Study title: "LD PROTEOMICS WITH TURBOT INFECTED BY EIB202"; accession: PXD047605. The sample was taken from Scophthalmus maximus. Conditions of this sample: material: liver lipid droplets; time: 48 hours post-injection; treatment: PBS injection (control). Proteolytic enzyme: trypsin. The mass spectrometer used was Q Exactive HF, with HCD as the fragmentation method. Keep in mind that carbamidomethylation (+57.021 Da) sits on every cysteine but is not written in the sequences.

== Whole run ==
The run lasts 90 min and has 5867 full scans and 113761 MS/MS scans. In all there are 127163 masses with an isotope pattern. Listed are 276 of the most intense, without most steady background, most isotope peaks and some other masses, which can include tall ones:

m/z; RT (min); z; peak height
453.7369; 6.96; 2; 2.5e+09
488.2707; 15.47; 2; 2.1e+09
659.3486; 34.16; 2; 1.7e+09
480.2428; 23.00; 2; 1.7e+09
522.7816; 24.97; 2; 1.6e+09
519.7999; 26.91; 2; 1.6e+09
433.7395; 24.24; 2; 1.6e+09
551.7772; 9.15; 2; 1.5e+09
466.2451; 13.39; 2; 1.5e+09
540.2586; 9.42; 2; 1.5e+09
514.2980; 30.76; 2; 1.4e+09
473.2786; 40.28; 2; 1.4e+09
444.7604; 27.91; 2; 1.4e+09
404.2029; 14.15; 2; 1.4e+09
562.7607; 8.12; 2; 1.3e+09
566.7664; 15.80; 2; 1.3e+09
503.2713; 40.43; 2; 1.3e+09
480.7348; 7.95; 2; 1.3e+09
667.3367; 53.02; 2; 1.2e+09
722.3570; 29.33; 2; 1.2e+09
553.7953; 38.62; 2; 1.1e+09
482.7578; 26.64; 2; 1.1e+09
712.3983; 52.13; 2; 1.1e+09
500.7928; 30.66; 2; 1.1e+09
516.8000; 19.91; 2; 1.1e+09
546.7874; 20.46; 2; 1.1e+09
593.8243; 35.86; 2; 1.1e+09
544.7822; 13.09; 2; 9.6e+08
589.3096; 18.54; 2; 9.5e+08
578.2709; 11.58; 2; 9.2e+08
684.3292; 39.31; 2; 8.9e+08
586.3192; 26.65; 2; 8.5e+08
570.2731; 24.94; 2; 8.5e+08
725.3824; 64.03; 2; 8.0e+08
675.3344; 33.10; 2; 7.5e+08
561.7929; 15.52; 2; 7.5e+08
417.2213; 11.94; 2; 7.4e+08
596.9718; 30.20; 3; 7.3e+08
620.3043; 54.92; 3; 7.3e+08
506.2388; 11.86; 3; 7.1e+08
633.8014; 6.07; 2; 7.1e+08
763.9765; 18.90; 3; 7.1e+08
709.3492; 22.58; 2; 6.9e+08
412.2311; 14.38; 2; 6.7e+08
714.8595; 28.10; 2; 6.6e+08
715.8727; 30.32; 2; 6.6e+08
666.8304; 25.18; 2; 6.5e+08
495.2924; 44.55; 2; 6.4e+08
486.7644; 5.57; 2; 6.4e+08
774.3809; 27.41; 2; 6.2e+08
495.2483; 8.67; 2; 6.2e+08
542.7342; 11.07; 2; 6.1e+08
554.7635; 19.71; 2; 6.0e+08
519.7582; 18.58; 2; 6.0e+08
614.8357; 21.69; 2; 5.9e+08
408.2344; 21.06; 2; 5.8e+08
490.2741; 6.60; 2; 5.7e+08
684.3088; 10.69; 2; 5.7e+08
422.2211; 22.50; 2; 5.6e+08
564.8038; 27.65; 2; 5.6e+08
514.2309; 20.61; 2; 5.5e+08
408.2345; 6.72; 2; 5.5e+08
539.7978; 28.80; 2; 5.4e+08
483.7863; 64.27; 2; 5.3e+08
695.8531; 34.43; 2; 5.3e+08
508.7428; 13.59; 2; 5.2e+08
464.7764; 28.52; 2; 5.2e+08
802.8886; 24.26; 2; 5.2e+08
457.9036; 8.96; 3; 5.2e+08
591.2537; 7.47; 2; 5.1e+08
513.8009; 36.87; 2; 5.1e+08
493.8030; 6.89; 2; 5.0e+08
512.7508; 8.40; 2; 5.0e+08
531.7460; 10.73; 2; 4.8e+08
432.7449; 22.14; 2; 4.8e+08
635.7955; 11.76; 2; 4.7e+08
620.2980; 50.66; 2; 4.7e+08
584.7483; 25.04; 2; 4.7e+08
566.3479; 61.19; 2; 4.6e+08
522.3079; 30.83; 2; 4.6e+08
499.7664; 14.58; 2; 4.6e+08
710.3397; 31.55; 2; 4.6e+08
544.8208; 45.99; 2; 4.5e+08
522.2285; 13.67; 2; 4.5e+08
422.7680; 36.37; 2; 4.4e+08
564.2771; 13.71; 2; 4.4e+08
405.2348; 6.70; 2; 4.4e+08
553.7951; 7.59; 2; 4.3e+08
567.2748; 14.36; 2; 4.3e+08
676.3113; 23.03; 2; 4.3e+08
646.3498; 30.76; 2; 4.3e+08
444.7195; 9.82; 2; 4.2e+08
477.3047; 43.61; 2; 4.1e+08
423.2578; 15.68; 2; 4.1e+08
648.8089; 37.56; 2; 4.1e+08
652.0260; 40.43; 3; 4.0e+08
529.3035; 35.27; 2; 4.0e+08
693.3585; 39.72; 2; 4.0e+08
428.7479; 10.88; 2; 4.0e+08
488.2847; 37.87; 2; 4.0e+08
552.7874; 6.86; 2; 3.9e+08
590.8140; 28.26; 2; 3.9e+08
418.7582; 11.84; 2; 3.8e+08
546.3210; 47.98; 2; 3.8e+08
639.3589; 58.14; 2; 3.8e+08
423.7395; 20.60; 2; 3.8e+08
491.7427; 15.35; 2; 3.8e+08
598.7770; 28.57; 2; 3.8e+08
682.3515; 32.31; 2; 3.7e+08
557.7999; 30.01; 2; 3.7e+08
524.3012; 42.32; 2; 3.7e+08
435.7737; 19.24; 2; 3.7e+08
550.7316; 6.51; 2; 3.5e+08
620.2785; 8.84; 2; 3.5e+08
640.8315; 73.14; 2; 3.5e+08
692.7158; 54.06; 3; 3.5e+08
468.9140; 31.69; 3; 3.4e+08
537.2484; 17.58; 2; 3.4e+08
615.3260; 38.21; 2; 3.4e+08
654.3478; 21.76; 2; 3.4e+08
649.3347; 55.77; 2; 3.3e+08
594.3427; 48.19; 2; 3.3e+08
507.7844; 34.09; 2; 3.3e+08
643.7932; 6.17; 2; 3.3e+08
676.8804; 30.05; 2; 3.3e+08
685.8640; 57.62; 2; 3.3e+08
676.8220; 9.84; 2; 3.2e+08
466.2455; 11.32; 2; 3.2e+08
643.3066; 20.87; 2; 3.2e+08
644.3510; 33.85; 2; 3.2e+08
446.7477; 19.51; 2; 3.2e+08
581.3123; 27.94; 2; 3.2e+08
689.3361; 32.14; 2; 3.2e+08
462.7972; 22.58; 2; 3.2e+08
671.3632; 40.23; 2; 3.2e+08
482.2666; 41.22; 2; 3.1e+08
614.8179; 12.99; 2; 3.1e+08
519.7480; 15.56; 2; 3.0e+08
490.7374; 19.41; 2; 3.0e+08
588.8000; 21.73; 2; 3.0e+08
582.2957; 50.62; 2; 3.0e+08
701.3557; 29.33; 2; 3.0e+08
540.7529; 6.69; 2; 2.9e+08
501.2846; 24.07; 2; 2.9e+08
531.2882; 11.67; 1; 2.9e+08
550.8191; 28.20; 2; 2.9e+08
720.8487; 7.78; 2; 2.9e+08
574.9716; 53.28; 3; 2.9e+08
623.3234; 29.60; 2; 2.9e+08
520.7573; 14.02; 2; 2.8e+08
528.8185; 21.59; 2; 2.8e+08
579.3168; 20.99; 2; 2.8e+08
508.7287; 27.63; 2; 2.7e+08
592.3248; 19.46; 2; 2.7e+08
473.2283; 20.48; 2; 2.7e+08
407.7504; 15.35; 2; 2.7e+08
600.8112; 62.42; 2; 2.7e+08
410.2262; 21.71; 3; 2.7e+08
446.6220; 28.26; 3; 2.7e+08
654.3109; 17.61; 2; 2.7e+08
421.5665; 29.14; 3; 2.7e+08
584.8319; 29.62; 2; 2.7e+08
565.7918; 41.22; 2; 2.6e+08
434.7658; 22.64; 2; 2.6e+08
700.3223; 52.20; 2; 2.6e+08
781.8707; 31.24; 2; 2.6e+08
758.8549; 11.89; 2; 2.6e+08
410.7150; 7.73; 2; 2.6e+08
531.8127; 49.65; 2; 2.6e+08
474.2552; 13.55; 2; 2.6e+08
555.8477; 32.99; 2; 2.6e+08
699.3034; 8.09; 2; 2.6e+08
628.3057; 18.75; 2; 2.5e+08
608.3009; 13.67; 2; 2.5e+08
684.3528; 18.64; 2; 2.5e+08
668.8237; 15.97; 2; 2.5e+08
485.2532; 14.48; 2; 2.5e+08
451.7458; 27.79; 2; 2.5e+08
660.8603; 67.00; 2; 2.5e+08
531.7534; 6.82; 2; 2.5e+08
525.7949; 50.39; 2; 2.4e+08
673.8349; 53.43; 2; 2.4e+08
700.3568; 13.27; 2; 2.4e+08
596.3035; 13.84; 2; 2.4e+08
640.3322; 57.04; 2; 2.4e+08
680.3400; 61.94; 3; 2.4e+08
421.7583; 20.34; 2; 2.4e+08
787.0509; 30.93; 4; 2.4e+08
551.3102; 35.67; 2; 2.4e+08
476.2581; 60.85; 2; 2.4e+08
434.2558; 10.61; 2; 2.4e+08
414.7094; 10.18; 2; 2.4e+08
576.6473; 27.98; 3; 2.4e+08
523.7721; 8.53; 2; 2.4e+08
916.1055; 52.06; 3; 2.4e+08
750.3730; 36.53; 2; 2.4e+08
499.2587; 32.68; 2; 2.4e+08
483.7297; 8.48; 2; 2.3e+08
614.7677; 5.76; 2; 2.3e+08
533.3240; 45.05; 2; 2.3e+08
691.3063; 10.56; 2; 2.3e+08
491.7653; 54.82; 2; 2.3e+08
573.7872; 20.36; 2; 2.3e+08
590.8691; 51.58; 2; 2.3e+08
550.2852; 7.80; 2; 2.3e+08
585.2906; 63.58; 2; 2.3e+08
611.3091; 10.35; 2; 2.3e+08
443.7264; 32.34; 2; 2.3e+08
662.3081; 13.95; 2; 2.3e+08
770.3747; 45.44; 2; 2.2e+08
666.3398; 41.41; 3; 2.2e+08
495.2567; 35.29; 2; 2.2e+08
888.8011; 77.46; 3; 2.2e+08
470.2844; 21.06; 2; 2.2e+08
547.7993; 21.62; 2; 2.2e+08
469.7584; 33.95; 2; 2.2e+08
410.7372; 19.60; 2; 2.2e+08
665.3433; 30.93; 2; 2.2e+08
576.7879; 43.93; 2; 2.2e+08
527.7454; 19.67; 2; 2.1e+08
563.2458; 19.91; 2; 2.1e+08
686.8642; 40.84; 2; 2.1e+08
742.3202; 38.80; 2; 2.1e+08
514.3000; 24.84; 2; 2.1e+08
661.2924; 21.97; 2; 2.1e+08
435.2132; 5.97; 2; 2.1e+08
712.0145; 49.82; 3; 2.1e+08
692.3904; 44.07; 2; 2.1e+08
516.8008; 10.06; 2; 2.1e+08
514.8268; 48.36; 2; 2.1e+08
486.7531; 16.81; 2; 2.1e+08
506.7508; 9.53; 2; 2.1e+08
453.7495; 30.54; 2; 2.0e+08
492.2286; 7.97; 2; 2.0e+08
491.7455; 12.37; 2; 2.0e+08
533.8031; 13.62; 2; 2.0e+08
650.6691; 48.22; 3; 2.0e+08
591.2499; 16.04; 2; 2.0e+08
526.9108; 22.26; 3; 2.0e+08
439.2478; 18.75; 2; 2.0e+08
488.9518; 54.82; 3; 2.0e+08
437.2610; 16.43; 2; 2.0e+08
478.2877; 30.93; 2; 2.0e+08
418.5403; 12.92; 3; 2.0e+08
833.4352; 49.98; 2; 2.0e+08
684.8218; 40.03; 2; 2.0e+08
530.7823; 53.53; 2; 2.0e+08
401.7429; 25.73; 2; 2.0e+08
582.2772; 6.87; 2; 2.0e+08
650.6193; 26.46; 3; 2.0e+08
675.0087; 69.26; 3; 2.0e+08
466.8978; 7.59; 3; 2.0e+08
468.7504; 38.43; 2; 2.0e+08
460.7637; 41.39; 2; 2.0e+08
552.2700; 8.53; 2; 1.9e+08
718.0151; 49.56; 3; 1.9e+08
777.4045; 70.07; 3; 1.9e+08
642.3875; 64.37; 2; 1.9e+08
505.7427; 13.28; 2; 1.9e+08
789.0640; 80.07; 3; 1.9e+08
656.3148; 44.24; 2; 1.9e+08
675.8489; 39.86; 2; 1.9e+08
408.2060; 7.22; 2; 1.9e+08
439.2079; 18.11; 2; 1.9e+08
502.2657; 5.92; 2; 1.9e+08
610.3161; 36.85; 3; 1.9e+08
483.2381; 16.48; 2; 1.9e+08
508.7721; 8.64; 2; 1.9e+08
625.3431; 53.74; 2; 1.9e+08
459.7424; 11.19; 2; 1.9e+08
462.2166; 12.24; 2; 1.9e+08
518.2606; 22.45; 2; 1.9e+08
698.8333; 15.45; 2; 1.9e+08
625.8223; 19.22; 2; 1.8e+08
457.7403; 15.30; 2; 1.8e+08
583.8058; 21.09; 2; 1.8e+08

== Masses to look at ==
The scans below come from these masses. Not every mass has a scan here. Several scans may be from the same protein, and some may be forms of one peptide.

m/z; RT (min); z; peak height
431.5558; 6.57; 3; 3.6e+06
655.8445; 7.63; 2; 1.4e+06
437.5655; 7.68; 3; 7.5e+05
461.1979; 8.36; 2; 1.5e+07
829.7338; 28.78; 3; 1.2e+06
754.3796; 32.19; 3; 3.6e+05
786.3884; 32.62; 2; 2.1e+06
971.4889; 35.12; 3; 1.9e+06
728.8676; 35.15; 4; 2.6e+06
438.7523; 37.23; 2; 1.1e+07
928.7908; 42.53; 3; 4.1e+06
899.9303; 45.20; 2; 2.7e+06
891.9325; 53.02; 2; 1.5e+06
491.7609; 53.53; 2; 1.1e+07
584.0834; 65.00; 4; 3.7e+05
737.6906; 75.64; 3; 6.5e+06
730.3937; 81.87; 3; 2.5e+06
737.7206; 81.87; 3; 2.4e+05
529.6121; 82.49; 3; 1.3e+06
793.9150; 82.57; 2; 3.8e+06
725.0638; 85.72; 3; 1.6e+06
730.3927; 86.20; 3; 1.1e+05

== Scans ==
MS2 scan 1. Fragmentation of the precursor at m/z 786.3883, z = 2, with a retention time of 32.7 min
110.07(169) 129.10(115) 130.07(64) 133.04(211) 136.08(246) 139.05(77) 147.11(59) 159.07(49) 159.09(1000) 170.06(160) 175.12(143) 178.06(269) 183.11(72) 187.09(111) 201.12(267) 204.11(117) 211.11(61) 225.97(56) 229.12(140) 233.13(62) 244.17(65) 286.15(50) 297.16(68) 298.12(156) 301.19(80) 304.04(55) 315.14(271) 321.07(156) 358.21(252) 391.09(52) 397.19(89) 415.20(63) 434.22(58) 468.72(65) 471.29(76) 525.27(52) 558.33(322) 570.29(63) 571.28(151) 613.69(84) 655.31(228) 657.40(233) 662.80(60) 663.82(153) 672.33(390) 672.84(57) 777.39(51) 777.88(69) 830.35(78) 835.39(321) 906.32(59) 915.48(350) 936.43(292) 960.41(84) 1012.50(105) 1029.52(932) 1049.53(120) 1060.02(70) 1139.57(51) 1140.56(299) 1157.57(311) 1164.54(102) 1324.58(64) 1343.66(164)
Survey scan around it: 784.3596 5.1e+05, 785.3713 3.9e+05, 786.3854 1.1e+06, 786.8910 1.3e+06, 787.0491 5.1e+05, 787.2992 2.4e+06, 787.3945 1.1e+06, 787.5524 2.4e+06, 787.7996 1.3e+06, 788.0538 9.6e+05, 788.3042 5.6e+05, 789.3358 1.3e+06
First choice: EVWQNEEVSIGGPK (99%)
Protein: SAP domain-containing protein (F2P81_018208, A0A6A4S422)
Annotated peaks:
y1-H2O 129.10
y1 147.11
imm W 159.09
a2 201.12
b2-H2O 211.11
b2 229.12
y2 244.17
y3 301.19
WQ internal 315.14
y4 358.21
b3-H2O 397.19
b3 415.20
y5 471.29
y6 558.33
y11-H2O 2+ 570.29
y7 657.40
y12-NH3 2+ 663.82
y12 2+ 672.33
precursor-H2O 2+ 777.39
precursor-NH3 2+ 777.88
y9 915.48
y10-NH3 1012.50
y10 1029.52
y11-H2O 1139.57
y11-NH3 1140.56
y11 1157.57
y12 1343.66
Probable co-eluting peptide: CCLDGYHCCPYGYDCDLTYTHCVR (4+), giving y1 175.12, b2 321.07, y3 434.22, y4 571.28, y6 835.39, b7 906.32, y7 936.43, y9 1164.54

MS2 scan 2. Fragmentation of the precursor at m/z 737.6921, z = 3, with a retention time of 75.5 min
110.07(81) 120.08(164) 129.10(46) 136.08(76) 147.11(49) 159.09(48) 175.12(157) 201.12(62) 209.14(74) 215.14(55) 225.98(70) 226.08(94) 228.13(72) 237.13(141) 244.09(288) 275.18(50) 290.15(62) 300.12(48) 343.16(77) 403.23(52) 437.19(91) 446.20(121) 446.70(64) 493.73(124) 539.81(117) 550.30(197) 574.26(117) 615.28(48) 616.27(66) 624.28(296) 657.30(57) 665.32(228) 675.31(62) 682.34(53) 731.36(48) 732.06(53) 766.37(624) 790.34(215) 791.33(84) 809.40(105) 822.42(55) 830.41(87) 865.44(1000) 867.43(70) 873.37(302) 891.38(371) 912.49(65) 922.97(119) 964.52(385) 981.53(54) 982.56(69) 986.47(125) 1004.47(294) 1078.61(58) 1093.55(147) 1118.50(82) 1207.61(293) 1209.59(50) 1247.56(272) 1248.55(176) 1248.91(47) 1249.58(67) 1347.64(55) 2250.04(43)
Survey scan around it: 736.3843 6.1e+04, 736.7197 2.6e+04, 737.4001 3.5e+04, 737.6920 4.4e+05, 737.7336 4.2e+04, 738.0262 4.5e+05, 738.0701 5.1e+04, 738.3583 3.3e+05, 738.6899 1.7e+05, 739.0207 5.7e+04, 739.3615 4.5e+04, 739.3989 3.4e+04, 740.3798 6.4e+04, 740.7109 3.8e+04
First choice: HVSSYTDTINEVVTDFIDR (99%)
Protein: Uncharacterized protein (F2P81_021490, A0A6A4RXC6)
Annotated peaks:
imm H 110.07
imm F 120.08
imm Y 136.08
y1 175.12
VT internal 201.12
a2 209.14
TI internal 215.14
NE-H2O internal 226.08
IN internal 228.13
b2 237.13
NE internal 244.09
y2 290.15
NEV internal 343.16
y3 403.23
b8-H2O 2+ 437.19
b8 2+ 446.20
b9-H2O 2+ 493.73
y4 550.30
b5 574.26
b11-H2O 2+ 615.28
b11 2+ 624.28
b6-H2O 657.30
y5 665.32
b6 675.31
y6 766.37
b7 790.34
y7 865.44
b8-H2O 873.37
b8 891.38
y8 964.52
b9-H2O 986.47
b9 1004.47
y9 1093.55
b10 1118.50
y10 1207.61
b11 1247.56

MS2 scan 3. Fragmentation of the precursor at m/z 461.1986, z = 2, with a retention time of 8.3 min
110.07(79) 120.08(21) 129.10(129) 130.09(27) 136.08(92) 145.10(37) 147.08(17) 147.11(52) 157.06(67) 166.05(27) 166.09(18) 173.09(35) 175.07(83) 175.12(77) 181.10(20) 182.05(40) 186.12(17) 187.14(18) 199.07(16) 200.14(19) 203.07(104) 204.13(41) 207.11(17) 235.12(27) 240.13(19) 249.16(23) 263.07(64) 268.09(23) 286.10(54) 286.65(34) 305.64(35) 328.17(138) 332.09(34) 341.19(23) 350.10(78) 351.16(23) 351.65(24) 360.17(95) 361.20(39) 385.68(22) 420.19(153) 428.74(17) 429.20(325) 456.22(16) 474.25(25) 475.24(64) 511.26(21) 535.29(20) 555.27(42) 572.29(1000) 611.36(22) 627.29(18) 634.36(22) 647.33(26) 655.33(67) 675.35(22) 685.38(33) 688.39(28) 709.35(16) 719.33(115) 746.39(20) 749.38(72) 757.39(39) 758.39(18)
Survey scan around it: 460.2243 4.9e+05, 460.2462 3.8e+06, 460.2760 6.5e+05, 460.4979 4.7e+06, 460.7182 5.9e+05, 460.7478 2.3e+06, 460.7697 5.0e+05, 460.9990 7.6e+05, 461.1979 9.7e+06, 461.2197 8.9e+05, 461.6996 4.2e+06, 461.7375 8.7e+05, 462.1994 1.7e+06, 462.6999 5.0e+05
First choice: SDM(+15.99)PNWR (80%)
Protein: Uncharacterized protein (F2P81_021490, A0A6A4RXC6), if the peptide is right
Annotated peaks:
a2 175.07
y1 175.12
b2 203.07
DM(+15.99) internal 263.07
b3-CH4SO 286.10
y4 2+ 286.65
y5-CH4SO 2+ 328.17
b3-H2O 332.09
b3 350.10
y5-NH3 2+ 351.65
y5 2+ 360.17
y2 361.20
precursor-CH4SO 2+ 429.20
y3 475.24
y4-NH3 555.27
y4 572.29
y5-CH4SO 655.33
y5 719.33

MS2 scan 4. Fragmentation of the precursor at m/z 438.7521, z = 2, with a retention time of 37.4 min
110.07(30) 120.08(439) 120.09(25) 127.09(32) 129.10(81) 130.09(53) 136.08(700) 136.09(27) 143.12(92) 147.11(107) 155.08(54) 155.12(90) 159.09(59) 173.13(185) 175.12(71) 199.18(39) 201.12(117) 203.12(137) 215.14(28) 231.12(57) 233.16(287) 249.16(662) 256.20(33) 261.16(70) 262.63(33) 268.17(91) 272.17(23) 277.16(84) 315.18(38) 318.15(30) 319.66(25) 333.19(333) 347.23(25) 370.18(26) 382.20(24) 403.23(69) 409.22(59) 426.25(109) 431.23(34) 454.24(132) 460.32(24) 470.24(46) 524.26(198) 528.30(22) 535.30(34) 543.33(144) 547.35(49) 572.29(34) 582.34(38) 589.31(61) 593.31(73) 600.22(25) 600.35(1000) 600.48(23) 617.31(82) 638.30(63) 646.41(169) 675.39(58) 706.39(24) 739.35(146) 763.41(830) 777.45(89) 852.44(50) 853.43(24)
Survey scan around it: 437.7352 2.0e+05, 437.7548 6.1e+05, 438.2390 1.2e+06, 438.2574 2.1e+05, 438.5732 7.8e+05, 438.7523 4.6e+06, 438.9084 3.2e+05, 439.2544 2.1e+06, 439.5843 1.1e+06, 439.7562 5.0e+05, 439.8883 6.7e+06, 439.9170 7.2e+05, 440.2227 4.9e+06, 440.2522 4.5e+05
First choice: IYGPLWK (98%)
Protein: Uncharacterized protein (F2P81_021490, A0A6A4RXC6)
Annotated peaks:
GP-CO internal 127.09
y1-H2O 129.10
y1-NH3 130.09
imm Y 136.08
y1 147.11
GP internal 155.08
imm W 159.09
a2 249.16
GPL internal 268.17
y4 2+ 272.17
b2 277.16
y2-H2O 315.18
YGP internal 318.15
y2 333.19
a4 403.23
b4 431.23
GPLW internal 454.24
y4 543.33
y5 600.35
y6 763.41

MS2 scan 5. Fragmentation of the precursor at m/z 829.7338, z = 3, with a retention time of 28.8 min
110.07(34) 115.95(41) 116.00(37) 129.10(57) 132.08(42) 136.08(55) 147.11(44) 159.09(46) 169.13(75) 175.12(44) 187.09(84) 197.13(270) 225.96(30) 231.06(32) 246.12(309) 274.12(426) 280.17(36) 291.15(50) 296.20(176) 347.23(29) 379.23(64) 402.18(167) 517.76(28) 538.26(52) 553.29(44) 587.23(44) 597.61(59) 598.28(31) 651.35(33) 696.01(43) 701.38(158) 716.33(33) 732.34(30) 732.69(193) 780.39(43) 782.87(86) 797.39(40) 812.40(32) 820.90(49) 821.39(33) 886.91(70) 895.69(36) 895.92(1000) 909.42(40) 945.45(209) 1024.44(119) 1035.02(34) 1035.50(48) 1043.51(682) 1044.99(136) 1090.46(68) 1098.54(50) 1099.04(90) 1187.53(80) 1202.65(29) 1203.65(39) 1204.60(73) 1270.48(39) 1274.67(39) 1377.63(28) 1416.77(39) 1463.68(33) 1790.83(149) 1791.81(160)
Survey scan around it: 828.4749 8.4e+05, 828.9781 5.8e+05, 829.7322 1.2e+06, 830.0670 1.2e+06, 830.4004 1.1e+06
First choice: SWQPVVPETSGDSCQKPQESLK (90%)
Protein: Signal peptidase complex subunit 1 (SPCS1, A0A8D3A0W7)
Annotated peaks:
y1-H2O 129.10
y1 147.11
imm W 159.09
PV-CO internal 169.13
PV internal 197.13
a2 246.12
b2 274.12
PVV internal 296.20
y3 347.23
b3 402.18
PETSGD internal 587.23
y19 3+ 696.01
y6 701.38
y13 2+ 732.34
y14 2+ 782.87
y16-H2O 2+ 886.91
y16 2+ 895.92
y17 2+ 945.45
y19 2+ 1043.51
y20-H2O 2+ 1098.54
y20-H2O 2+ isotope 1099.04
y10 1204.60
y13 1463.68
y16 1790.83

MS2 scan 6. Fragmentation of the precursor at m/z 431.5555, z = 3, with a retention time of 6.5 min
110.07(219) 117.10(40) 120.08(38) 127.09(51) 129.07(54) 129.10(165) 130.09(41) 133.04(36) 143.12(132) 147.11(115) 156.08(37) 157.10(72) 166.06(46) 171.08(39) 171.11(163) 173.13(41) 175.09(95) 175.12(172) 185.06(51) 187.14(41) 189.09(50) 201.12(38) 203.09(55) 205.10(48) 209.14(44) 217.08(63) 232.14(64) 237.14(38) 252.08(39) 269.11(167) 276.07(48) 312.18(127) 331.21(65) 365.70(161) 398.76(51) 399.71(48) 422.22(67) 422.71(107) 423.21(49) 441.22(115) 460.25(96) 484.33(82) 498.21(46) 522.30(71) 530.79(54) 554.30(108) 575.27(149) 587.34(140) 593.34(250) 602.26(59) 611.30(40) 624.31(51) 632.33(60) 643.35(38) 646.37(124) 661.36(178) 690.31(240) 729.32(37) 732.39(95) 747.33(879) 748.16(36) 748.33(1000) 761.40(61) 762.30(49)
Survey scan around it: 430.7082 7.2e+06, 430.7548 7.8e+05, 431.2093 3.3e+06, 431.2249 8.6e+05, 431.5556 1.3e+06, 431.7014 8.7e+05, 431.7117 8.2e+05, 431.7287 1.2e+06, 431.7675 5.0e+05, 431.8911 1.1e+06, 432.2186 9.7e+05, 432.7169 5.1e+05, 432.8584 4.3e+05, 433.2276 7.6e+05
First choice: TMHQLQIEHR (90%)
Protein: Uncharacterized protein (F2P81_021490, A0A6A4RXC6)
Annotated peaks:
imm H 110.07
y1 175.12
a2 205.10
y2 312.18
y3-H2O 423.21
y3 441.22
b4 498.21
y8 2+ 530.79
y4 554.30
b5 611.30
Probable co-eluting peptide: IGDDEVGR (2+), giving b2 171.11, y2 232.14, y3 331.21, y4 460.25, y6 690.31, y7 747.33

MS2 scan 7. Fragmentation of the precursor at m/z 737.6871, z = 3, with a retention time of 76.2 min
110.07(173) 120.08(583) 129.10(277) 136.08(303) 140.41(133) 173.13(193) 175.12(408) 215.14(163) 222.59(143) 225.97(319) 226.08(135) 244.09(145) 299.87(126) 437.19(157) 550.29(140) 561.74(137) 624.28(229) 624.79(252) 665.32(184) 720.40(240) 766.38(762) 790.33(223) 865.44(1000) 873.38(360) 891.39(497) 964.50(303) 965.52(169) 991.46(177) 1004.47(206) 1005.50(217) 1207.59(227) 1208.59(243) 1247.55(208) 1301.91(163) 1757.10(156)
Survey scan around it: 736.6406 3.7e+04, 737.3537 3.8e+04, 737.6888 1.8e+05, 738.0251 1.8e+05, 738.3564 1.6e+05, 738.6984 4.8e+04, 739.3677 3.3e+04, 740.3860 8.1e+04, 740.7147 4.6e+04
Same precursor as scan 2. Shared peaks include scan 2's b11 2+, y1, y4, y5, y6, y7, y8 and y10.
First choice: HVSSYTDTINEVVTDFIDR (99%)
Protein: Uncharacterized protein (F2P81_021490, A0A6A4RXC6)
Annotated peaks:
imm H 110.07
imm F 120.08
imm Y 136.08
y1 175.12
TI internal 215.14
NE-H2O internal 226.08
NE internal 244.09
b8-H2O 2+ 437.19
y4 550.29
b11 2+ 624.28
b11 2+ isotope 624.79
y5 665.32
y6 766.38
b7 790.33
y7 865.44
b8-H2O 873.38
b8 891.39
y8 964.50
b9 1004.47
y10 1207.59
y10 isotope 1208.59
b11 1247.55

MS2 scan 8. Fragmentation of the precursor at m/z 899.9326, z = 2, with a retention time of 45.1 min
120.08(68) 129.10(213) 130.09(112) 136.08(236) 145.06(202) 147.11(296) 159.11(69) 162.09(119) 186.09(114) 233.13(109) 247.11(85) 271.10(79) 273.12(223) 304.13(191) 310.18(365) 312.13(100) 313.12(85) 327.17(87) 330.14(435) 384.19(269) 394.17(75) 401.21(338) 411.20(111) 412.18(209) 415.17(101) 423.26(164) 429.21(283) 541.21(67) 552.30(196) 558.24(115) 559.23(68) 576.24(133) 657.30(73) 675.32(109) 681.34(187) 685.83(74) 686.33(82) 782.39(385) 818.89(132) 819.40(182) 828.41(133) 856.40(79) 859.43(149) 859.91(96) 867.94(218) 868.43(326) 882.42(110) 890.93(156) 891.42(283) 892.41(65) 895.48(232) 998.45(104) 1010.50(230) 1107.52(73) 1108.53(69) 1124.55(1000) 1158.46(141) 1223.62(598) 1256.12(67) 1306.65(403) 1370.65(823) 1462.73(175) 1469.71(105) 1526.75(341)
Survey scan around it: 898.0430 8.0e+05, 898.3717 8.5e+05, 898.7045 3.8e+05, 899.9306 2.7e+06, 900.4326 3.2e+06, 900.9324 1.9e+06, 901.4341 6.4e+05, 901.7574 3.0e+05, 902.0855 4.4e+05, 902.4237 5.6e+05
First choice: SGQGVM(+15.99)VNDLTEELYK (99%)
Protein: Uncharacterized protein (F2P81_021490, A0A6A4RXC6)
Annotated peaks:
y1-H2O 129.10
y1-NH3 130.09
imm Y 136.08
b2 145.06
y1 147.11
GQ internal 186.09
VM(+15.99) internal 247.11
b3 273.12
GVM(+15.99) internal 304.13
y2 310.18
b4-H2O 312.13
b4-NH3 313.12
b4 330.14
a5 401.21
b5-H2O 411.20
b5-NH3 412.18
y3 423.26
b5 429.21
y4 552.30
b6-H2O 558.24
b6 576.24
b7-H2O 657.30
b7 675.32
y5 681.34
y11 2+ 685.83
y11 2+ isotope 686.33
y6 782.39
y14-H2O 2+ 818.89
y14-NH3 2+ 819.40
precursor-CH4SO 2+ 867.94
precursor-CH4SO 2+ isotope 868.43
precursor-H2O 2+ 890.93
precursor-NH3 2+ 891.42
y7 895.48
y8 1010.50
y9-NH3 1107.52
y9 1124.55
y10 1223.62
y11-CH4SO 1306.65
y11 1370.65
y13-CH4SO 1462.73
y12 1469.71
y13 1526.75

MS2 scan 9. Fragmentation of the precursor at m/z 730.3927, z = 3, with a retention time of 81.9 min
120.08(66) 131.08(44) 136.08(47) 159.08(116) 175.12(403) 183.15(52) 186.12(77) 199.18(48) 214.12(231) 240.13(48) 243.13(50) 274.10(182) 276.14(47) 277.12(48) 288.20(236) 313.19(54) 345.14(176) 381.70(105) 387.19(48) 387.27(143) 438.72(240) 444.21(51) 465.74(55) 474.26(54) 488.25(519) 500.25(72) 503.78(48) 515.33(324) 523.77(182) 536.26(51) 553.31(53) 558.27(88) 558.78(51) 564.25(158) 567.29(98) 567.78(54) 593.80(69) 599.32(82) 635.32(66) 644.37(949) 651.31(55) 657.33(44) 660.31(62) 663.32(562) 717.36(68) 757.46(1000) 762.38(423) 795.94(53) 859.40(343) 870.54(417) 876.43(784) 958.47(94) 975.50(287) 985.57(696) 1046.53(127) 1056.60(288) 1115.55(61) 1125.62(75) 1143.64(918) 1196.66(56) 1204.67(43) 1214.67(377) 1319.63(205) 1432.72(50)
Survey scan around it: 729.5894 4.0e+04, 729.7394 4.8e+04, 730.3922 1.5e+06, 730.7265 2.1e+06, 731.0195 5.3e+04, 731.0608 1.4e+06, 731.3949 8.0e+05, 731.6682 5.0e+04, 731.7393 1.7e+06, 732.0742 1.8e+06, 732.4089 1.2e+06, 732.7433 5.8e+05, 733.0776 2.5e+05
First choice: YGPM(+15.99)VVVNVASADLIEQVLR (99%)
Protein: Uncharacterized protein (F2P81_021490, A0A6A4RXC6)
Annotated peaks:
AS-CO internal 131.08
imm Y 136.08
AS internal 159.08
y1 175.12
VN-CO internal 186.12
VN internal 214.12
IE internal 243.13
SAD internal 274.10
y2 288.20
VVN internal 313.19
ASAD internal 345.14
SADL internal 387.19
y3 387.27
b5-CH4SO 500.25
y4 515.33
a5 536.26
b5 564.25
b6-CH4SO 599.32
a6 635.32
y5 644.37
b6 663.32
y6 757.46
b7 762.38
b8-NH3 859.40
y7 870.54
b8 876.43
b9-NH3 958.47
b9 975.50
y8 985.57
b10 1046.53
y9 1056.60
b11-H2O 1115.55
y10-H2O 1125.62
y10 1143.64
y11-H2O 1196.66
y11 1214.67
b13 1319.63
b14 1432.72

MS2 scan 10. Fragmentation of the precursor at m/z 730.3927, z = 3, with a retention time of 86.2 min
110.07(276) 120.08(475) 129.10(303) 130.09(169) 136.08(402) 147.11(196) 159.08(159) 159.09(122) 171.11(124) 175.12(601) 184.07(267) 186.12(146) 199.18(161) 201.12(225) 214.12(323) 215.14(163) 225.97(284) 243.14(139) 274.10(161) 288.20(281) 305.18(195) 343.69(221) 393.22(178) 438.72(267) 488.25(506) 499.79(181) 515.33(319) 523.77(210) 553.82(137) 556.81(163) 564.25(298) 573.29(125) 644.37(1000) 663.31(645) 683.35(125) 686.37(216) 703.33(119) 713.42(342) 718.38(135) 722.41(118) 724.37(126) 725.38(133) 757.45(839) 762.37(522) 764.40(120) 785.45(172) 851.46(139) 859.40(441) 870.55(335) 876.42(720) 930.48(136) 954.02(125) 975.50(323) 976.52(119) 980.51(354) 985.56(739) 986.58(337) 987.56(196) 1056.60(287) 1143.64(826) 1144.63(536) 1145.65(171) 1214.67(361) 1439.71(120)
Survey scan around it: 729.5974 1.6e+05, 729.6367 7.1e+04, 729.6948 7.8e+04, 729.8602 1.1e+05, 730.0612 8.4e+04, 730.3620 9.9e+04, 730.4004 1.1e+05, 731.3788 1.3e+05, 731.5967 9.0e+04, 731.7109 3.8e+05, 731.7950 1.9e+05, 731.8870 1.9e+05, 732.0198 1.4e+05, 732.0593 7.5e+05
Same precursor as scan 9, but 4 min later. Recurring here: scan 9's y4, y5, y6, y7, y8, y9, y10 and y11.
First choice: YGPM(+15.99)VVVNVASADLIEQVLR (99%)
Protein: Uncharacterized protein (F2P81_021490, A0A6A4RXC6)
Annotated peaks:
imm Y 136.08
AS internal 159.08
VA internal 171.11
y1 175.12
VN-CO internal 186.12
VN internal 214.12
IE internal 243.14
SAD internal 274.10
y2 288.20
y4 515.33
b5 564.25
y5 644.37
b6 663.31
y6 757.45
b7 762.37
b8-NH3 859.40
y7 870.55
b8 876.42
b9 975.50
y18-NH3 2+ 976.52
y8 985.56
y9 1056.60
y10 1143.64
y11 1214.67

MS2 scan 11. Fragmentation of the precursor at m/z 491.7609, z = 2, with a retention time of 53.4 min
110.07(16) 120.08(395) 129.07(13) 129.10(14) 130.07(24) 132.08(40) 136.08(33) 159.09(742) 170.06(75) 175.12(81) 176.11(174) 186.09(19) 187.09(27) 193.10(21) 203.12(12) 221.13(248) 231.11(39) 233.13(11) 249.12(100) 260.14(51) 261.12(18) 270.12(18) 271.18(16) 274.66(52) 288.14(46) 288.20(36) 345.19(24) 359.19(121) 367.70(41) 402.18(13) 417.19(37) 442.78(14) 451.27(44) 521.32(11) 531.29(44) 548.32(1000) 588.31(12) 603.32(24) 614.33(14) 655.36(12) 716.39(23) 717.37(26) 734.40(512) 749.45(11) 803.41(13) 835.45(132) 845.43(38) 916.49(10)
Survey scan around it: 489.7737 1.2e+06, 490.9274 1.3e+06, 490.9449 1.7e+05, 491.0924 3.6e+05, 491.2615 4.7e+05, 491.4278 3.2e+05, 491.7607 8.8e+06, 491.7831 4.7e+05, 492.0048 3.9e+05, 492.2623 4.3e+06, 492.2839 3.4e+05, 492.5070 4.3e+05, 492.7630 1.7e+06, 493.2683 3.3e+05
First choice: FTWPYLR (99%)
Protein: Uncharacterized protein (F2P81_021490, A0A6A4RXC6)
Annotated peaks:
imm F 120.08
imm Y 136.08
imm W 159.09
y1 175.12
a2 221.13
b2-H2O 231.11
PY-CO internal 233.13
b2 249.12
TW-CO internal 260.14
PY internal 261.12
TW-H2O internal 270.12
y2-NH3 271.18
y4 2+ 274.66
TW internal 288.14
y2 288.20
y5-NH3 2+ 359.19
y5 2+ 367.70
b3-H2O 417.19
y3 451.27
y4-NH3 531.29
y4 548.32
y5-NH3 717.37
y5 734.40
y6 835.45

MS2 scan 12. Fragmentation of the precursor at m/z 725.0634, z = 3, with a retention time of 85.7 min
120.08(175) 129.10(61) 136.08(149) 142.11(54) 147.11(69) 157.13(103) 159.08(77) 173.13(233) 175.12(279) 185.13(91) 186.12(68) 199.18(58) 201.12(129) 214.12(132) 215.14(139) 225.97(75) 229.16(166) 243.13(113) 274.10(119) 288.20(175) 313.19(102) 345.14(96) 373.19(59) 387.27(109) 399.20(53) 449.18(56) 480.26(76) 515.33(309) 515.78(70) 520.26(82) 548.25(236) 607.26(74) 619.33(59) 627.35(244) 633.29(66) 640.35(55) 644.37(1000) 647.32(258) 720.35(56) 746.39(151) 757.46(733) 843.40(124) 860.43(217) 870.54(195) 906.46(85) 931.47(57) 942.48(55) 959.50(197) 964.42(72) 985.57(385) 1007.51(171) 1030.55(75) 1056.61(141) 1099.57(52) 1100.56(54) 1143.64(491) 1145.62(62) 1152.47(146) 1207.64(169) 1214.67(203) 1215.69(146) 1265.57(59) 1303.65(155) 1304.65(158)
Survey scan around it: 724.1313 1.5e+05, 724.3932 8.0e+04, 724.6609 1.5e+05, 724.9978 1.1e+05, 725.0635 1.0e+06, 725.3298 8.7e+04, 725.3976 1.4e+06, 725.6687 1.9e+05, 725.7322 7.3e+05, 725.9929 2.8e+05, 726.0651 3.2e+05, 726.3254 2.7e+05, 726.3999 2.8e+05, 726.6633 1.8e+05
Against scan 9, the neutral mass is about 15.99 Da lighter. The peaks in common include that scan's y4, y5, y6, y7, y8, y9, y10 and y11. Moved by the same mass: scan 9's b5 to 548.25, b6 to 647.32, b7 to 746.39, b8 to 860.43, b9 to 959.50.
First choice: YGPMVVVNVASADLIEQVLR (99%)
Protein: Uncharacterized protein (F2P81_021490, A0A6A4RXC6)
Annotated peaks:
imm Y 136.08
AS internal 159.08
y1 175.12
VN-CO internal 186.12
VN internal 214.12
IE-CO internal 215.14
IE internal 243.13
SAD internal 274.10
y2 288.20
VVN internal 313.19
ASAD internal 345.14
y3 387.27
b4 449.18
y4 515.33
a5 520.26
b5 548.25
a6 619.33
y5-NH3 627.35
PMVVVN internal 640.35
y5 644.37
b6 647.32
b7 746.39
y6 757.46
b8-NH3 843.40
b8 860.43
y7 870.54
b9-NH3 942.48
b9 959.50
y8 985.57
b10 1030.55
y9 1056.61
b11-H2O 1099.57
b11-H2O isotope 1100.56
y10 1143.64
y11 1214.67
b13 1303.65
b13 isotope 1304.65

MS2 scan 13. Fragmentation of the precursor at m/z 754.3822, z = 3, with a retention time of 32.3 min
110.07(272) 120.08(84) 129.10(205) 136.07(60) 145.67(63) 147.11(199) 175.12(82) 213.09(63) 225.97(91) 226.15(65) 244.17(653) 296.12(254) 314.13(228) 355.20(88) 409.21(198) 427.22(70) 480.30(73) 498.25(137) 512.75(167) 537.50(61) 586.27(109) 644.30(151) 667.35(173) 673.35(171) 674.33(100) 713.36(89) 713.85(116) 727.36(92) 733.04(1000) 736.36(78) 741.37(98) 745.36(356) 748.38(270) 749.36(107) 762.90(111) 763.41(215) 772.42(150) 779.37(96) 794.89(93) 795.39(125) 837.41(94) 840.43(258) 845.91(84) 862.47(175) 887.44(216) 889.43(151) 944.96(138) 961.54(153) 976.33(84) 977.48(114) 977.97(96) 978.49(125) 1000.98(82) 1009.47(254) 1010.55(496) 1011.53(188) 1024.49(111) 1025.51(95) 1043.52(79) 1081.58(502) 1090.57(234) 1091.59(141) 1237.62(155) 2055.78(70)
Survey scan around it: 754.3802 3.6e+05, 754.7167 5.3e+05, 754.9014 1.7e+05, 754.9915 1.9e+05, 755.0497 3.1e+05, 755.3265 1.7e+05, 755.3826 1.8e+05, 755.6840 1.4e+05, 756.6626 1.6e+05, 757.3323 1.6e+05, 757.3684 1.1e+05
First choice: (-17.03)-QLVARPDVVEM(+15.99)HDVTAQEPK (98%)
Protein: SAP domain-containing protein (F2P81_018208, A0A6A4S422)
Annotated peaks:
imm H 110.07
y1-H2O 129.10
y1 147.11
y2-H2O 226.15
y2 244.17
y3-H2O 355.20
y9 2+ 512.75
y10 2+ 586.27
y6 673.35
precursor-CH4SO 3+ 733.04
b13-H2O 2+ 736.36
b13 2+ 745.36
precursor-H2O 3+ 748.38
b7 763.41
y7 772.42
b14 2+ 794.89
b14 2+ isotope 795.39
b8 862.47
y8 887.44
b17 2+ 944.96
b9 961.54
b18-NH3 2+ 1000.98
b18 2+ 1009.47
y9 1024.49
b10 1090.57
b11 1237.62

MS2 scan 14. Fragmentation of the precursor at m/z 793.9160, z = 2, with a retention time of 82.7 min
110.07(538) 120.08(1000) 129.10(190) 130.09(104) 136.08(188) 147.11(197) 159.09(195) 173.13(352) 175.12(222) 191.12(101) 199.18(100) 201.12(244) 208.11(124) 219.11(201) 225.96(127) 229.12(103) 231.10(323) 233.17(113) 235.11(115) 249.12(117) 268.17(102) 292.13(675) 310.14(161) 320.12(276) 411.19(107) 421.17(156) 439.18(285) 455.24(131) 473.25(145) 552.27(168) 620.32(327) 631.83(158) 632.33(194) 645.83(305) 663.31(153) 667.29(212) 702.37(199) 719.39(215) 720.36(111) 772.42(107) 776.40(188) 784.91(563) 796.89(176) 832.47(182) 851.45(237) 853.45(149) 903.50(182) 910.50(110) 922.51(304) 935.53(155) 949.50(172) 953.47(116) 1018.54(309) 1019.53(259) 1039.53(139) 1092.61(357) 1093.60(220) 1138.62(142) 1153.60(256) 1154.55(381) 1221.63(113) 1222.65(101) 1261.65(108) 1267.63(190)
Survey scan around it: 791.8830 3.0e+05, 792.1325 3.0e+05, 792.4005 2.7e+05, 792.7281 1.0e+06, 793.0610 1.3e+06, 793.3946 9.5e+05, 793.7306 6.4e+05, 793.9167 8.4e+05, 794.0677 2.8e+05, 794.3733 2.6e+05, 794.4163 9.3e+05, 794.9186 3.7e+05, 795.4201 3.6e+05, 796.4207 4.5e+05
First choice: FAFEGIASVLFETR (99%)
Protein: Uncharacterized protein (F2P81_021490, A0A6A4RXC6)
Annotated peaks:
imm F 120.08
y1 175.12
a2 191.12
b2 219.11
y4 552.27
precursor-H2O 2+ 784.91
y7 851.45
y8 922.51
y9-NH3 1018.54
y10 1092.61
y11 1221.63

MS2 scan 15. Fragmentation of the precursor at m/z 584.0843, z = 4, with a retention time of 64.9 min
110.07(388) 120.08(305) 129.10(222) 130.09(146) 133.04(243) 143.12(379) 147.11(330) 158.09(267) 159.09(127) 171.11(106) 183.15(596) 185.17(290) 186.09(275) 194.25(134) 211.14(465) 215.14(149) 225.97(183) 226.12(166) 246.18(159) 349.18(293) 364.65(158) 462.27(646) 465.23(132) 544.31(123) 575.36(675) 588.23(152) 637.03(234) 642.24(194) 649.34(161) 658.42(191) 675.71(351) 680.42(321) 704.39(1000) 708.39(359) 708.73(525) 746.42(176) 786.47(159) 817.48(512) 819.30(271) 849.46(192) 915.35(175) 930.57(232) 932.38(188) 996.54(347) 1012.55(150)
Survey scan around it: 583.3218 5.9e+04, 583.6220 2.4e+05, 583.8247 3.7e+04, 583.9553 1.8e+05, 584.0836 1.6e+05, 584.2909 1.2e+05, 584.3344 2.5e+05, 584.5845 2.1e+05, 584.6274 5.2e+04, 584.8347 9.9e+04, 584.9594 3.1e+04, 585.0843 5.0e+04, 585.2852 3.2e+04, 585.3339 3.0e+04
First choice: PLVDFCNKPILLHQVEALVK (99%)
Protein: mannose-1-phosphate guanylyltransferase (gmppb, A0A2U9BEP8)
Annotated peaks:
imm H 110.07
imm F 120.08
y1-H2O 129.10
y1-NH3 130.09
imm C(cam) 133.04
y1 147.11
a2 183.15
b2 211.14
y2 246.18
y8 2+ 462.27
y10 2+ 575.36
y16 3+ 637.03
b11 2+ 649.34
y6 658.42
y12 2+ 680.42
y18 3+ 708.39
y18 3+ isotope 708.73
y7 786.47
y17 2+ 1012.55

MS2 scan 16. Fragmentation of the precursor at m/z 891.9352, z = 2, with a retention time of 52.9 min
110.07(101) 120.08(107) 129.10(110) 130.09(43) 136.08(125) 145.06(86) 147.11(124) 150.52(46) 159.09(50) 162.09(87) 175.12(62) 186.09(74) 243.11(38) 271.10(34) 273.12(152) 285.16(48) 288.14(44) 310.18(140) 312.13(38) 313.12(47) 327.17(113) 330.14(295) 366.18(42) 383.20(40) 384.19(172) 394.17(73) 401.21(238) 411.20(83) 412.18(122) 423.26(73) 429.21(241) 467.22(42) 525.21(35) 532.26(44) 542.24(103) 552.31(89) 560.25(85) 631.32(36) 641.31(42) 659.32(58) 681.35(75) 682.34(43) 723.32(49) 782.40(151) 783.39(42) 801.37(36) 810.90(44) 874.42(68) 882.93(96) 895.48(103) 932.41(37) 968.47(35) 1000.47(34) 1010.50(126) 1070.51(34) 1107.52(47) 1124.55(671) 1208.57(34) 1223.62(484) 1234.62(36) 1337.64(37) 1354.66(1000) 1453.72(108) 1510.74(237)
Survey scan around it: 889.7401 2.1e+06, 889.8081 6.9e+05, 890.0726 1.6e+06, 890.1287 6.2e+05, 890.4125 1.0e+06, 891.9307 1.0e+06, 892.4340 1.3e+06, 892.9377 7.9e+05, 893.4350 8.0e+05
Relative to scan 8, this peptide measures about 15.99 Da lighter. The peaks in common include scan 8's y3, y4, y5, y6, y7, y8, y9 and y10. Moved by the same mass: that scan's b6 to 560.25, b7 to 659.32, y11 to 1354.66, y12 to 1453.72, y13 to 1510.74.
First choice: SGQGVMVNDLTEELYK (99%)
Protein: Uncharacterized protein (F2P81_021490, A0A6A4RXC6)
Annotated peaks:
y1-H2O 129.10
y1-NH3 130.09
imm Y 136.08
b2 145.06
y1 147.11
GQ internal 186.09
GQG internal 243.11
b3 273.12
QGV internal 285.16
GVM internal 288.14
y2 310.18
b4-H2O 312.13
b4-NH3 313.12
b4 330.14
a5 401.21
b5-H2O 411.20
b5-NH3 412.18
y3 423.26
b5 429.21
a6 532.26
b6-H2O 542.24
y4 552.31
b6 560.25
a7 631.32
b7-H2O 641.31
b7 659.32
y5 681.35
y6 782.40
y14-H2O 2+ 810.90
precursor-H2O 2+ 882.93
y7 895.48
y8 1010.50
y9-NH3 1107.52
y9 1124.55
y10 1223.62
y11-NH3 1337.64
y11 1354.66
y12 1453.72
y13 1510.74

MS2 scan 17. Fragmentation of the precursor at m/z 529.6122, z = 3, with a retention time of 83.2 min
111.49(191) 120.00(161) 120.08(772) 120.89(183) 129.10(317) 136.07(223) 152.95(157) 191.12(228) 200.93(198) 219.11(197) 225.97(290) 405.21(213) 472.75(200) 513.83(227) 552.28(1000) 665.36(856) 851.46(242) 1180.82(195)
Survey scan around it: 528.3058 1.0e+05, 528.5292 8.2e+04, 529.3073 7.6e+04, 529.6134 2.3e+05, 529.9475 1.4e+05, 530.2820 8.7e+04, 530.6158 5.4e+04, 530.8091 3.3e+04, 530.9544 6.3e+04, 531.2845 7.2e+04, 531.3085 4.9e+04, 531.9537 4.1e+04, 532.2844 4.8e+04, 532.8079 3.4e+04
The same neutral mass as scan 14, at another charge and at about the same time. Recurring here: scan 14's b2, y4 and y7.
First choice: FAFEGIASVLFETR (90%)
Protein: Uncharacterized protein (F2P81_021490, A0A6A4RXC6)
Annotated peaks:
imm F 120.08
a2 191.12
b2 219.11
y3 405.21
y4 552.28
y5 665.36
y7 851.46

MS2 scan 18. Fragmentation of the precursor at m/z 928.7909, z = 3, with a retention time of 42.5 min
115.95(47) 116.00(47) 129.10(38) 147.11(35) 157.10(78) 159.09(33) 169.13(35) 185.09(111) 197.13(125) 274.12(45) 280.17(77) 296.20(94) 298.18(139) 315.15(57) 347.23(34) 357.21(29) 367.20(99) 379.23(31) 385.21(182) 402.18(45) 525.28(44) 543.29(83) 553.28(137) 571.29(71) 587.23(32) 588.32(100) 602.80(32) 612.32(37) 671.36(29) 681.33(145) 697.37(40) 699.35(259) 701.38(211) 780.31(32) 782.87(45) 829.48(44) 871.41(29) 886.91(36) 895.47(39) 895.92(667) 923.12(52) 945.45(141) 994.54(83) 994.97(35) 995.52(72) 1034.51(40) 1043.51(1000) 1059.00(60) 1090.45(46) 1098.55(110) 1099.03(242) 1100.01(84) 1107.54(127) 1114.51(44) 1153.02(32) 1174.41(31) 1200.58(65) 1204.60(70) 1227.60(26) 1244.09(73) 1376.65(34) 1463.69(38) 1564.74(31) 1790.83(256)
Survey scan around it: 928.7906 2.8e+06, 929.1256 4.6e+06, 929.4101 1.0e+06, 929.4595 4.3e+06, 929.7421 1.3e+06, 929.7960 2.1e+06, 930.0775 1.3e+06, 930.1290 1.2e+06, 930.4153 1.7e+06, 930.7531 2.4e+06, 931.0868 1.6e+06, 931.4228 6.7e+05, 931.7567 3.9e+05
Compared with scan 5, this peptide measures about 297.17 Da heavier. The peaks in common include scan 5's y6, y10, y13, y14 2+, y16, y16 2+, y17 2+ and y19 2+. Shifted by that mass: scan 5's b2 to 571.29 (b5 here), b3 to 699.35 (b6 here).
First choice: SPLSWQPVVPETSGDSCQKPQESLK (99%)
Protein: Signal peptidase complex subunit 1 (SPCS1, A0A8D3A0W7)
Annotated peaks:
y1-H2O 129.10
y1 147.11
a2 157.10
imm W 159.09
PV-CO internal 169.13
b2 185.09
PV internal 197.13
SW internal 274.12
b3-H2O 280.17
PVV internal 296.20
b3 298.18
WQ internal 315.15
y3 347.23
a4 357.21
b4-H2O 367.20
b4 385.21
SWQ internal 402.18
a5 543.29
b5-H2O 553.28
b5 571.29
PETSGD internal 587.23
y10 2+ 602.80
PLSWQ internal 612.32
a6 671.36
b6-H2O 681.33
b6 699.35
y6 701.38
y14 2+ 782.87
y7 829.48
y16-H2O 2+ 886.91
b8 895.47
y16 2+ 895.92
precursor-NH3 3+ 923.12
y17 2+ 945.45
b9 994.54
y18 2+ 994.97
y19-H2O 2+ 1034.51
y19 2+ 1043.51
y20-H2O 2+ 1098.55
y20-NH3 2+ 1099.03
y20 2+ 1107.54
y21 2+ 1200.58
y10 1204.60
y22 2+ 1244.09
y12 1376.65
y13 1463.69
y14 1564.74
y16 1790.83

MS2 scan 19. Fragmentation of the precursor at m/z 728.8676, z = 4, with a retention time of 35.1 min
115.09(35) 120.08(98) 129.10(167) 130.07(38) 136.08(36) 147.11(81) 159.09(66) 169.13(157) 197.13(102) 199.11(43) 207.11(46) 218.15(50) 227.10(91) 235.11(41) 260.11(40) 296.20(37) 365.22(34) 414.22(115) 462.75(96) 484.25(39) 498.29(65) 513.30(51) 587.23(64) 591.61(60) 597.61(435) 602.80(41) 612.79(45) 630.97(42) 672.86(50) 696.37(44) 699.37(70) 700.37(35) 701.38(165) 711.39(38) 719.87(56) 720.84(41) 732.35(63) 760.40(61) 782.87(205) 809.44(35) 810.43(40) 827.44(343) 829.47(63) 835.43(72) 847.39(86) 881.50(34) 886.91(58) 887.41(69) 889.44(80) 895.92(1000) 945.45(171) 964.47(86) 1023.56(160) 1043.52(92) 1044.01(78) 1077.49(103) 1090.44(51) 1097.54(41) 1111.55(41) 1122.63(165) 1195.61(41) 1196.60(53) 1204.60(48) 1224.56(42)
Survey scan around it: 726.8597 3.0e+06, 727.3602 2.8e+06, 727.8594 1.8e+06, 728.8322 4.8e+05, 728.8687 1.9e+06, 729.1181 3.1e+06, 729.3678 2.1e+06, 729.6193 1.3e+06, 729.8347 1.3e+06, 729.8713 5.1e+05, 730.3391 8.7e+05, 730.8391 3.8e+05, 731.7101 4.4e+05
Compared with scan 18, the neutral mass is about 128.09 Da heavier. Recurring here: that scan's y1, y6, y10, y10 2+, y14 2+, y16 2+ and y17 2+. Moved by the same mass: that scan's b4 to 513.30 (b5 here), b6 to 827.44 (b7 here), b8 to 1023.56 (b9 here), b9 to 1122.63 (b10 here).
First choice: KSPLSWQPVVPETSGDSCQKPQESLK (99%)
Protein: Signal peptidase complex subunit 1 (SPCS1, A0A8D3A0W7)
Annotated peaks:
y1-H2O 129.10
y1 147.11
imm W 159.09
PV-CO internal 169.13
PV internal 197.13
b2-NH3 199.11
PE internal 227.10
PVV internal 296.20
b7 2+ 414.22
b8 2+ 462.75
b5 513.30
y16 3+ 597.61
y10 2+ 602.80
y6 701.38
y13 2+ 732.35
b14-NH3 2+ 760.40
y14 2+ 782.87
b7-H2O 809.44
b7 827.44
y15 2+ 847.39
y16-H2O 2+ 886.91
y16-NH3 2+ 887.41
b17-H2O 2+ 889.44
y16 2+ 895.92
y17 2+ 945.45
b9 1023.56
b20-H2O 2+ 1097.54
b10 1122.63
y10 1204.60

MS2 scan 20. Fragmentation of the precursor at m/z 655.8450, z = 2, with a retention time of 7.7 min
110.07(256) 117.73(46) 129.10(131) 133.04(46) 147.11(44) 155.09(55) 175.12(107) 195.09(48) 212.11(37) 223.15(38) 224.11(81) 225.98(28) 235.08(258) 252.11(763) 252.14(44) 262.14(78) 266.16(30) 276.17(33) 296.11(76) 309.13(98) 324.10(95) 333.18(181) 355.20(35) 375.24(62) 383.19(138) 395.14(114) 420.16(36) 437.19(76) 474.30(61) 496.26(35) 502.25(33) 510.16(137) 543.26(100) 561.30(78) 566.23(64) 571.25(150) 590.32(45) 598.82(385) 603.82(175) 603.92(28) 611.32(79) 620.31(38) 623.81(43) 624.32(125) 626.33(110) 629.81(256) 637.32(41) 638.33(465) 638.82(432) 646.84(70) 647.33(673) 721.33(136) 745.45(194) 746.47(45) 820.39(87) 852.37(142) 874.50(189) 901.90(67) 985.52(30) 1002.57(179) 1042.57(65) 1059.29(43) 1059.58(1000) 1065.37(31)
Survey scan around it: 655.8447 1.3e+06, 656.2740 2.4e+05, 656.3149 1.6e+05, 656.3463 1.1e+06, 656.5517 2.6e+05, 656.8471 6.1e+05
First choice: NHGQEGTIVVTR (99%)
Protein: mannose-1-phosphate guanylyltransferase (gmppb, A0A2U9BEP8)
Annotated peaks:
imm H 110.07
y1 175.12
HG internal 195.09
a2 224.11
b2-NH3 235.08
b2 252.11
y2 276.17
b3 309.13
y3 375.24
b4-NH3 420.16
b4 437.19
y4 474.30
b5 566.23
y11 2+ 598.82
precursor-H2O 2+ 646.84
precursor-NH3 2+ 647.33
y7 745.45
y8 874.50
y9-NH3 985.52
y9 1002.57
y10-NH3 1042.57
y10 1059.58

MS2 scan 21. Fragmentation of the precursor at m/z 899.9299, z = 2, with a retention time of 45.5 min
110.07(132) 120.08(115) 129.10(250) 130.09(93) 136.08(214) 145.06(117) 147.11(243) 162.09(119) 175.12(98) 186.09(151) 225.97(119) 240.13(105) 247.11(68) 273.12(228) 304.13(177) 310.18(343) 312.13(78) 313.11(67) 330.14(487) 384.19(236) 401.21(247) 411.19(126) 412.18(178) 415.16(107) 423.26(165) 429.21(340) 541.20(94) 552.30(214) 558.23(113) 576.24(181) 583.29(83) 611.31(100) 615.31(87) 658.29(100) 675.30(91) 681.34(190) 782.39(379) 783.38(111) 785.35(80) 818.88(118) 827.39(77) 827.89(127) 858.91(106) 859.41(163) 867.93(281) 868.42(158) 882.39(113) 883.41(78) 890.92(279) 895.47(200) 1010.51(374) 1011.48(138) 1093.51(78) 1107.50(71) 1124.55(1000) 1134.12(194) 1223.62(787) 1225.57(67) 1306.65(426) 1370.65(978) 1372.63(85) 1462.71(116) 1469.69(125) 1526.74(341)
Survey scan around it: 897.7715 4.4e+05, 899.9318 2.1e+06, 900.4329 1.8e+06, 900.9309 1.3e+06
The same precursor as scan 8 and at about the same time. The peaks in common include that scan's y5, y6, y7, y8, y9, y10, y11 and y13.
First choice: SGQGVM(+15.99)VNDLTEELYK (99%)
Protein: Uncharacterized protein (F2P81_021490, A0A6A4RXC6)
Annotated peaks:
y1-H2O 129.10
y1-NH3 130.09
imm Y 136.08
b2 145.06
y1 147.11
GQ internal 186.09
b3 273.12
y2 310.18
b4-H2O 312.13
b4-NH3 313.11
b4 330.14
a5 401.21
b5-NH3 412.18
y3 423.26
b5 429.21
y4 552.30
b6-H2O 558.23
b7-NH3 658.29
y5 681.34
y6 782.39
precursor-CH4SO 2+ 867.93
precursor-H2O 2+ 890.92
y7 895.47
y8 1010.51
y9 1124.55
y10 1223.62
y11-CH4SO 1306.65
y11 1370.65
y13 1526.74

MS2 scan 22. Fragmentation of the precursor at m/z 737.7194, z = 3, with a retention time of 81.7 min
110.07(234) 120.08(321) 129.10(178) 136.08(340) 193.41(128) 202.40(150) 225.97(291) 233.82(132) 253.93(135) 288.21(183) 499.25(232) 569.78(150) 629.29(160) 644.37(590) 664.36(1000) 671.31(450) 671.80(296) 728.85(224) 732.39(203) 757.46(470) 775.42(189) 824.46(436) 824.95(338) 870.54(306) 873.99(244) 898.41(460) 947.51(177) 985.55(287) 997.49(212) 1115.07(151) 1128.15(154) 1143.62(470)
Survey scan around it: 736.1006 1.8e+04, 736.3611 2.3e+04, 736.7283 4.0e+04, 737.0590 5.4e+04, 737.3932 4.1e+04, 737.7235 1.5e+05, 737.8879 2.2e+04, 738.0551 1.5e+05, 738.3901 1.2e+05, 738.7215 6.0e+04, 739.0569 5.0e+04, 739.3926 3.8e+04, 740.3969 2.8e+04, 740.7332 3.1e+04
First choice: none found

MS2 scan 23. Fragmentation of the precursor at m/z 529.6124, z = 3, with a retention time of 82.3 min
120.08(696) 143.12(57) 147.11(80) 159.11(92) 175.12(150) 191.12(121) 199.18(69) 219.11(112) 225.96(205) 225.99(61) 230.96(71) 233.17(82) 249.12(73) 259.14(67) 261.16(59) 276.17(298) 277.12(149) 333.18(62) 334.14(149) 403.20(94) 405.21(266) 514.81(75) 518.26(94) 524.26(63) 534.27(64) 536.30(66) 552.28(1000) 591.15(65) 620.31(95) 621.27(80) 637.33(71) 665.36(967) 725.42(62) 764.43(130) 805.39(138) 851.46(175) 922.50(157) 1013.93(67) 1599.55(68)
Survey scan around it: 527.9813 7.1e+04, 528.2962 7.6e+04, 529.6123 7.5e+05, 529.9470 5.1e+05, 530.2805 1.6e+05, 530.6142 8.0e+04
The same precursor as scan 17. The peaks in common include that scan's b2, y3, y4, y5 and y7.
First choice: FAFEGIASVLFETR (99%)
Protein: Uncharacterized protein (F2P81_021490, A0A6A4RXC6)
Annotated peaks:
imm F 120.08
y1 175.12
a2 191.12
b2 219.11
FE-CO internal 249.12
y2-NH3 259.14
y2 276.17
FE internal 277.12
y5 2+ 333.18
FEG internal 334.14
y3 405.21
y4-H2O 534.27
y4 552.28
y5 665.36
y6 764.43
b8-H2O 805.39
y7 851.46
y8 922.50

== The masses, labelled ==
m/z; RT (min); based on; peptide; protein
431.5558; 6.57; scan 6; TMHQLQIEHR; Uncharacterized protein (A0A6A4RXC6)
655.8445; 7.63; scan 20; NHGQEGTIVVTR; gmppb
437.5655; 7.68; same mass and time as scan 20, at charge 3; NHGQEGTIVVTR; gmppb
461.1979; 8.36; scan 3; SDM(+15.99)PNWR (uncertain); Uncharacterized protein (A0A6A4RXC6), if the peptide is right
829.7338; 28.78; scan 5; SWQPVVPETSGDSCQKPQESLK; SPCS1
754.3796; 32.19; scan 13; (-17.03)-QLVARPDVVEM(+15.99)HDVTAQEPK; SAP domain-containing protein (A0A6A4S422)
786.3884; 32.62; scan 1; EVWQNEEVSIGGPK; SAP domain-containing protein (A0A6A4S422)
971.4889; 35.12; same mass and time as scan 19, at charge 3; KSPLSWQPVVPETSGDSCQKPQESLK; SPCS1
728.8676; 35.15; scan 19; KSPLSWQPVVPETSGDSCQKPQESLK; SPCS1
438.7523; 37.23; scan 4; IYGPLWK; Uncharacterized protein (A0A6A4RXC6)
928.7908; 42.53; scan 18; SPLSWQPVVPETSGDSCQKPQESLK; SPCS1
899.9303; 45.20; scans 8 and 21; SGQGVM(+15.99)VNDLTEELYK; Uncharacterized protein (A0A6A4RXC6)
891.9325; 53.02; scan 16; SGQGVMVNDLTEELYK; Uncharacterized protein (A0A6A4RXC6)
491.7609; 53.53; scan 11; FTWPYLR; Uncharacterized protein (A0A6A4RXC6)
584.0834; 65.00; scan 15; PLVDFCNKPILLHQVEALVK; gmppb
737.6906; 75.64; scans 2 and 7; HVSSYTDTINEVVTDFIDR; Uncharacterized protein (A0A6A4RXC6)
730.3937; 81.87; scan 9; YGPM(+15.99)VVVNVASADLIEQVLR; Uncharacterized protein (A0A6A4RXC6)
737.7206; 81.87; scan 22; unlabelled; -
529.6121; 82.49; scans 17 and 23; FAFEGIASVLFETR; Uncharacterized protein (A0A6A4RXC6)
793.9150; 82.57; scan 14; FAFEGIASVLFETR; Uncharacterized protein (A0A6A4RXC6)
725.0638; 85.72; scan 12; YGPMVVVNVASADLIEQVLR; Uncharacterized protein (A0A6A4RXC6)
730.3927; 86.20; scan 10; YGPM(+15.99)VVVNVASADLIEQVLR; Uncharacterized protein (A0A6A4RXC6)

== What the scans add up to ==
- Scans 1 and 13: 2 peptides of SAP domain-containing protein (F2P81_018208, A0A6A4S422). These scans cover residues 250-263 and 468-487 of its 898 residues.
- Scans 2, 4, 6, 7, 8, 9, 10, 11, 12, 14, 16, 17, 21 and 23: 7 peptides of Uncharacterized protein (F2P81_021490, A0A6A4RXC6). These scans cover residues 69-78, 80-86, 89-108, 159-177, 185-214 and 249-255 of its 634 residues. Scan 3 may belong here too.
- Scans 5, 18 and 19: 3 peptides of Signal peptidase complex subunit 1 (SPCS1, A0A8D3A0W7). These scans cover residues 72-97 of its 102 residues.
- Scans 15 and 20: 2 peptides of mannose-1-phosphate guanylyltransferase (gmppb, A0A2U9BEP8). These scans cover residues 24-43 and 126-137 of its 360 residues.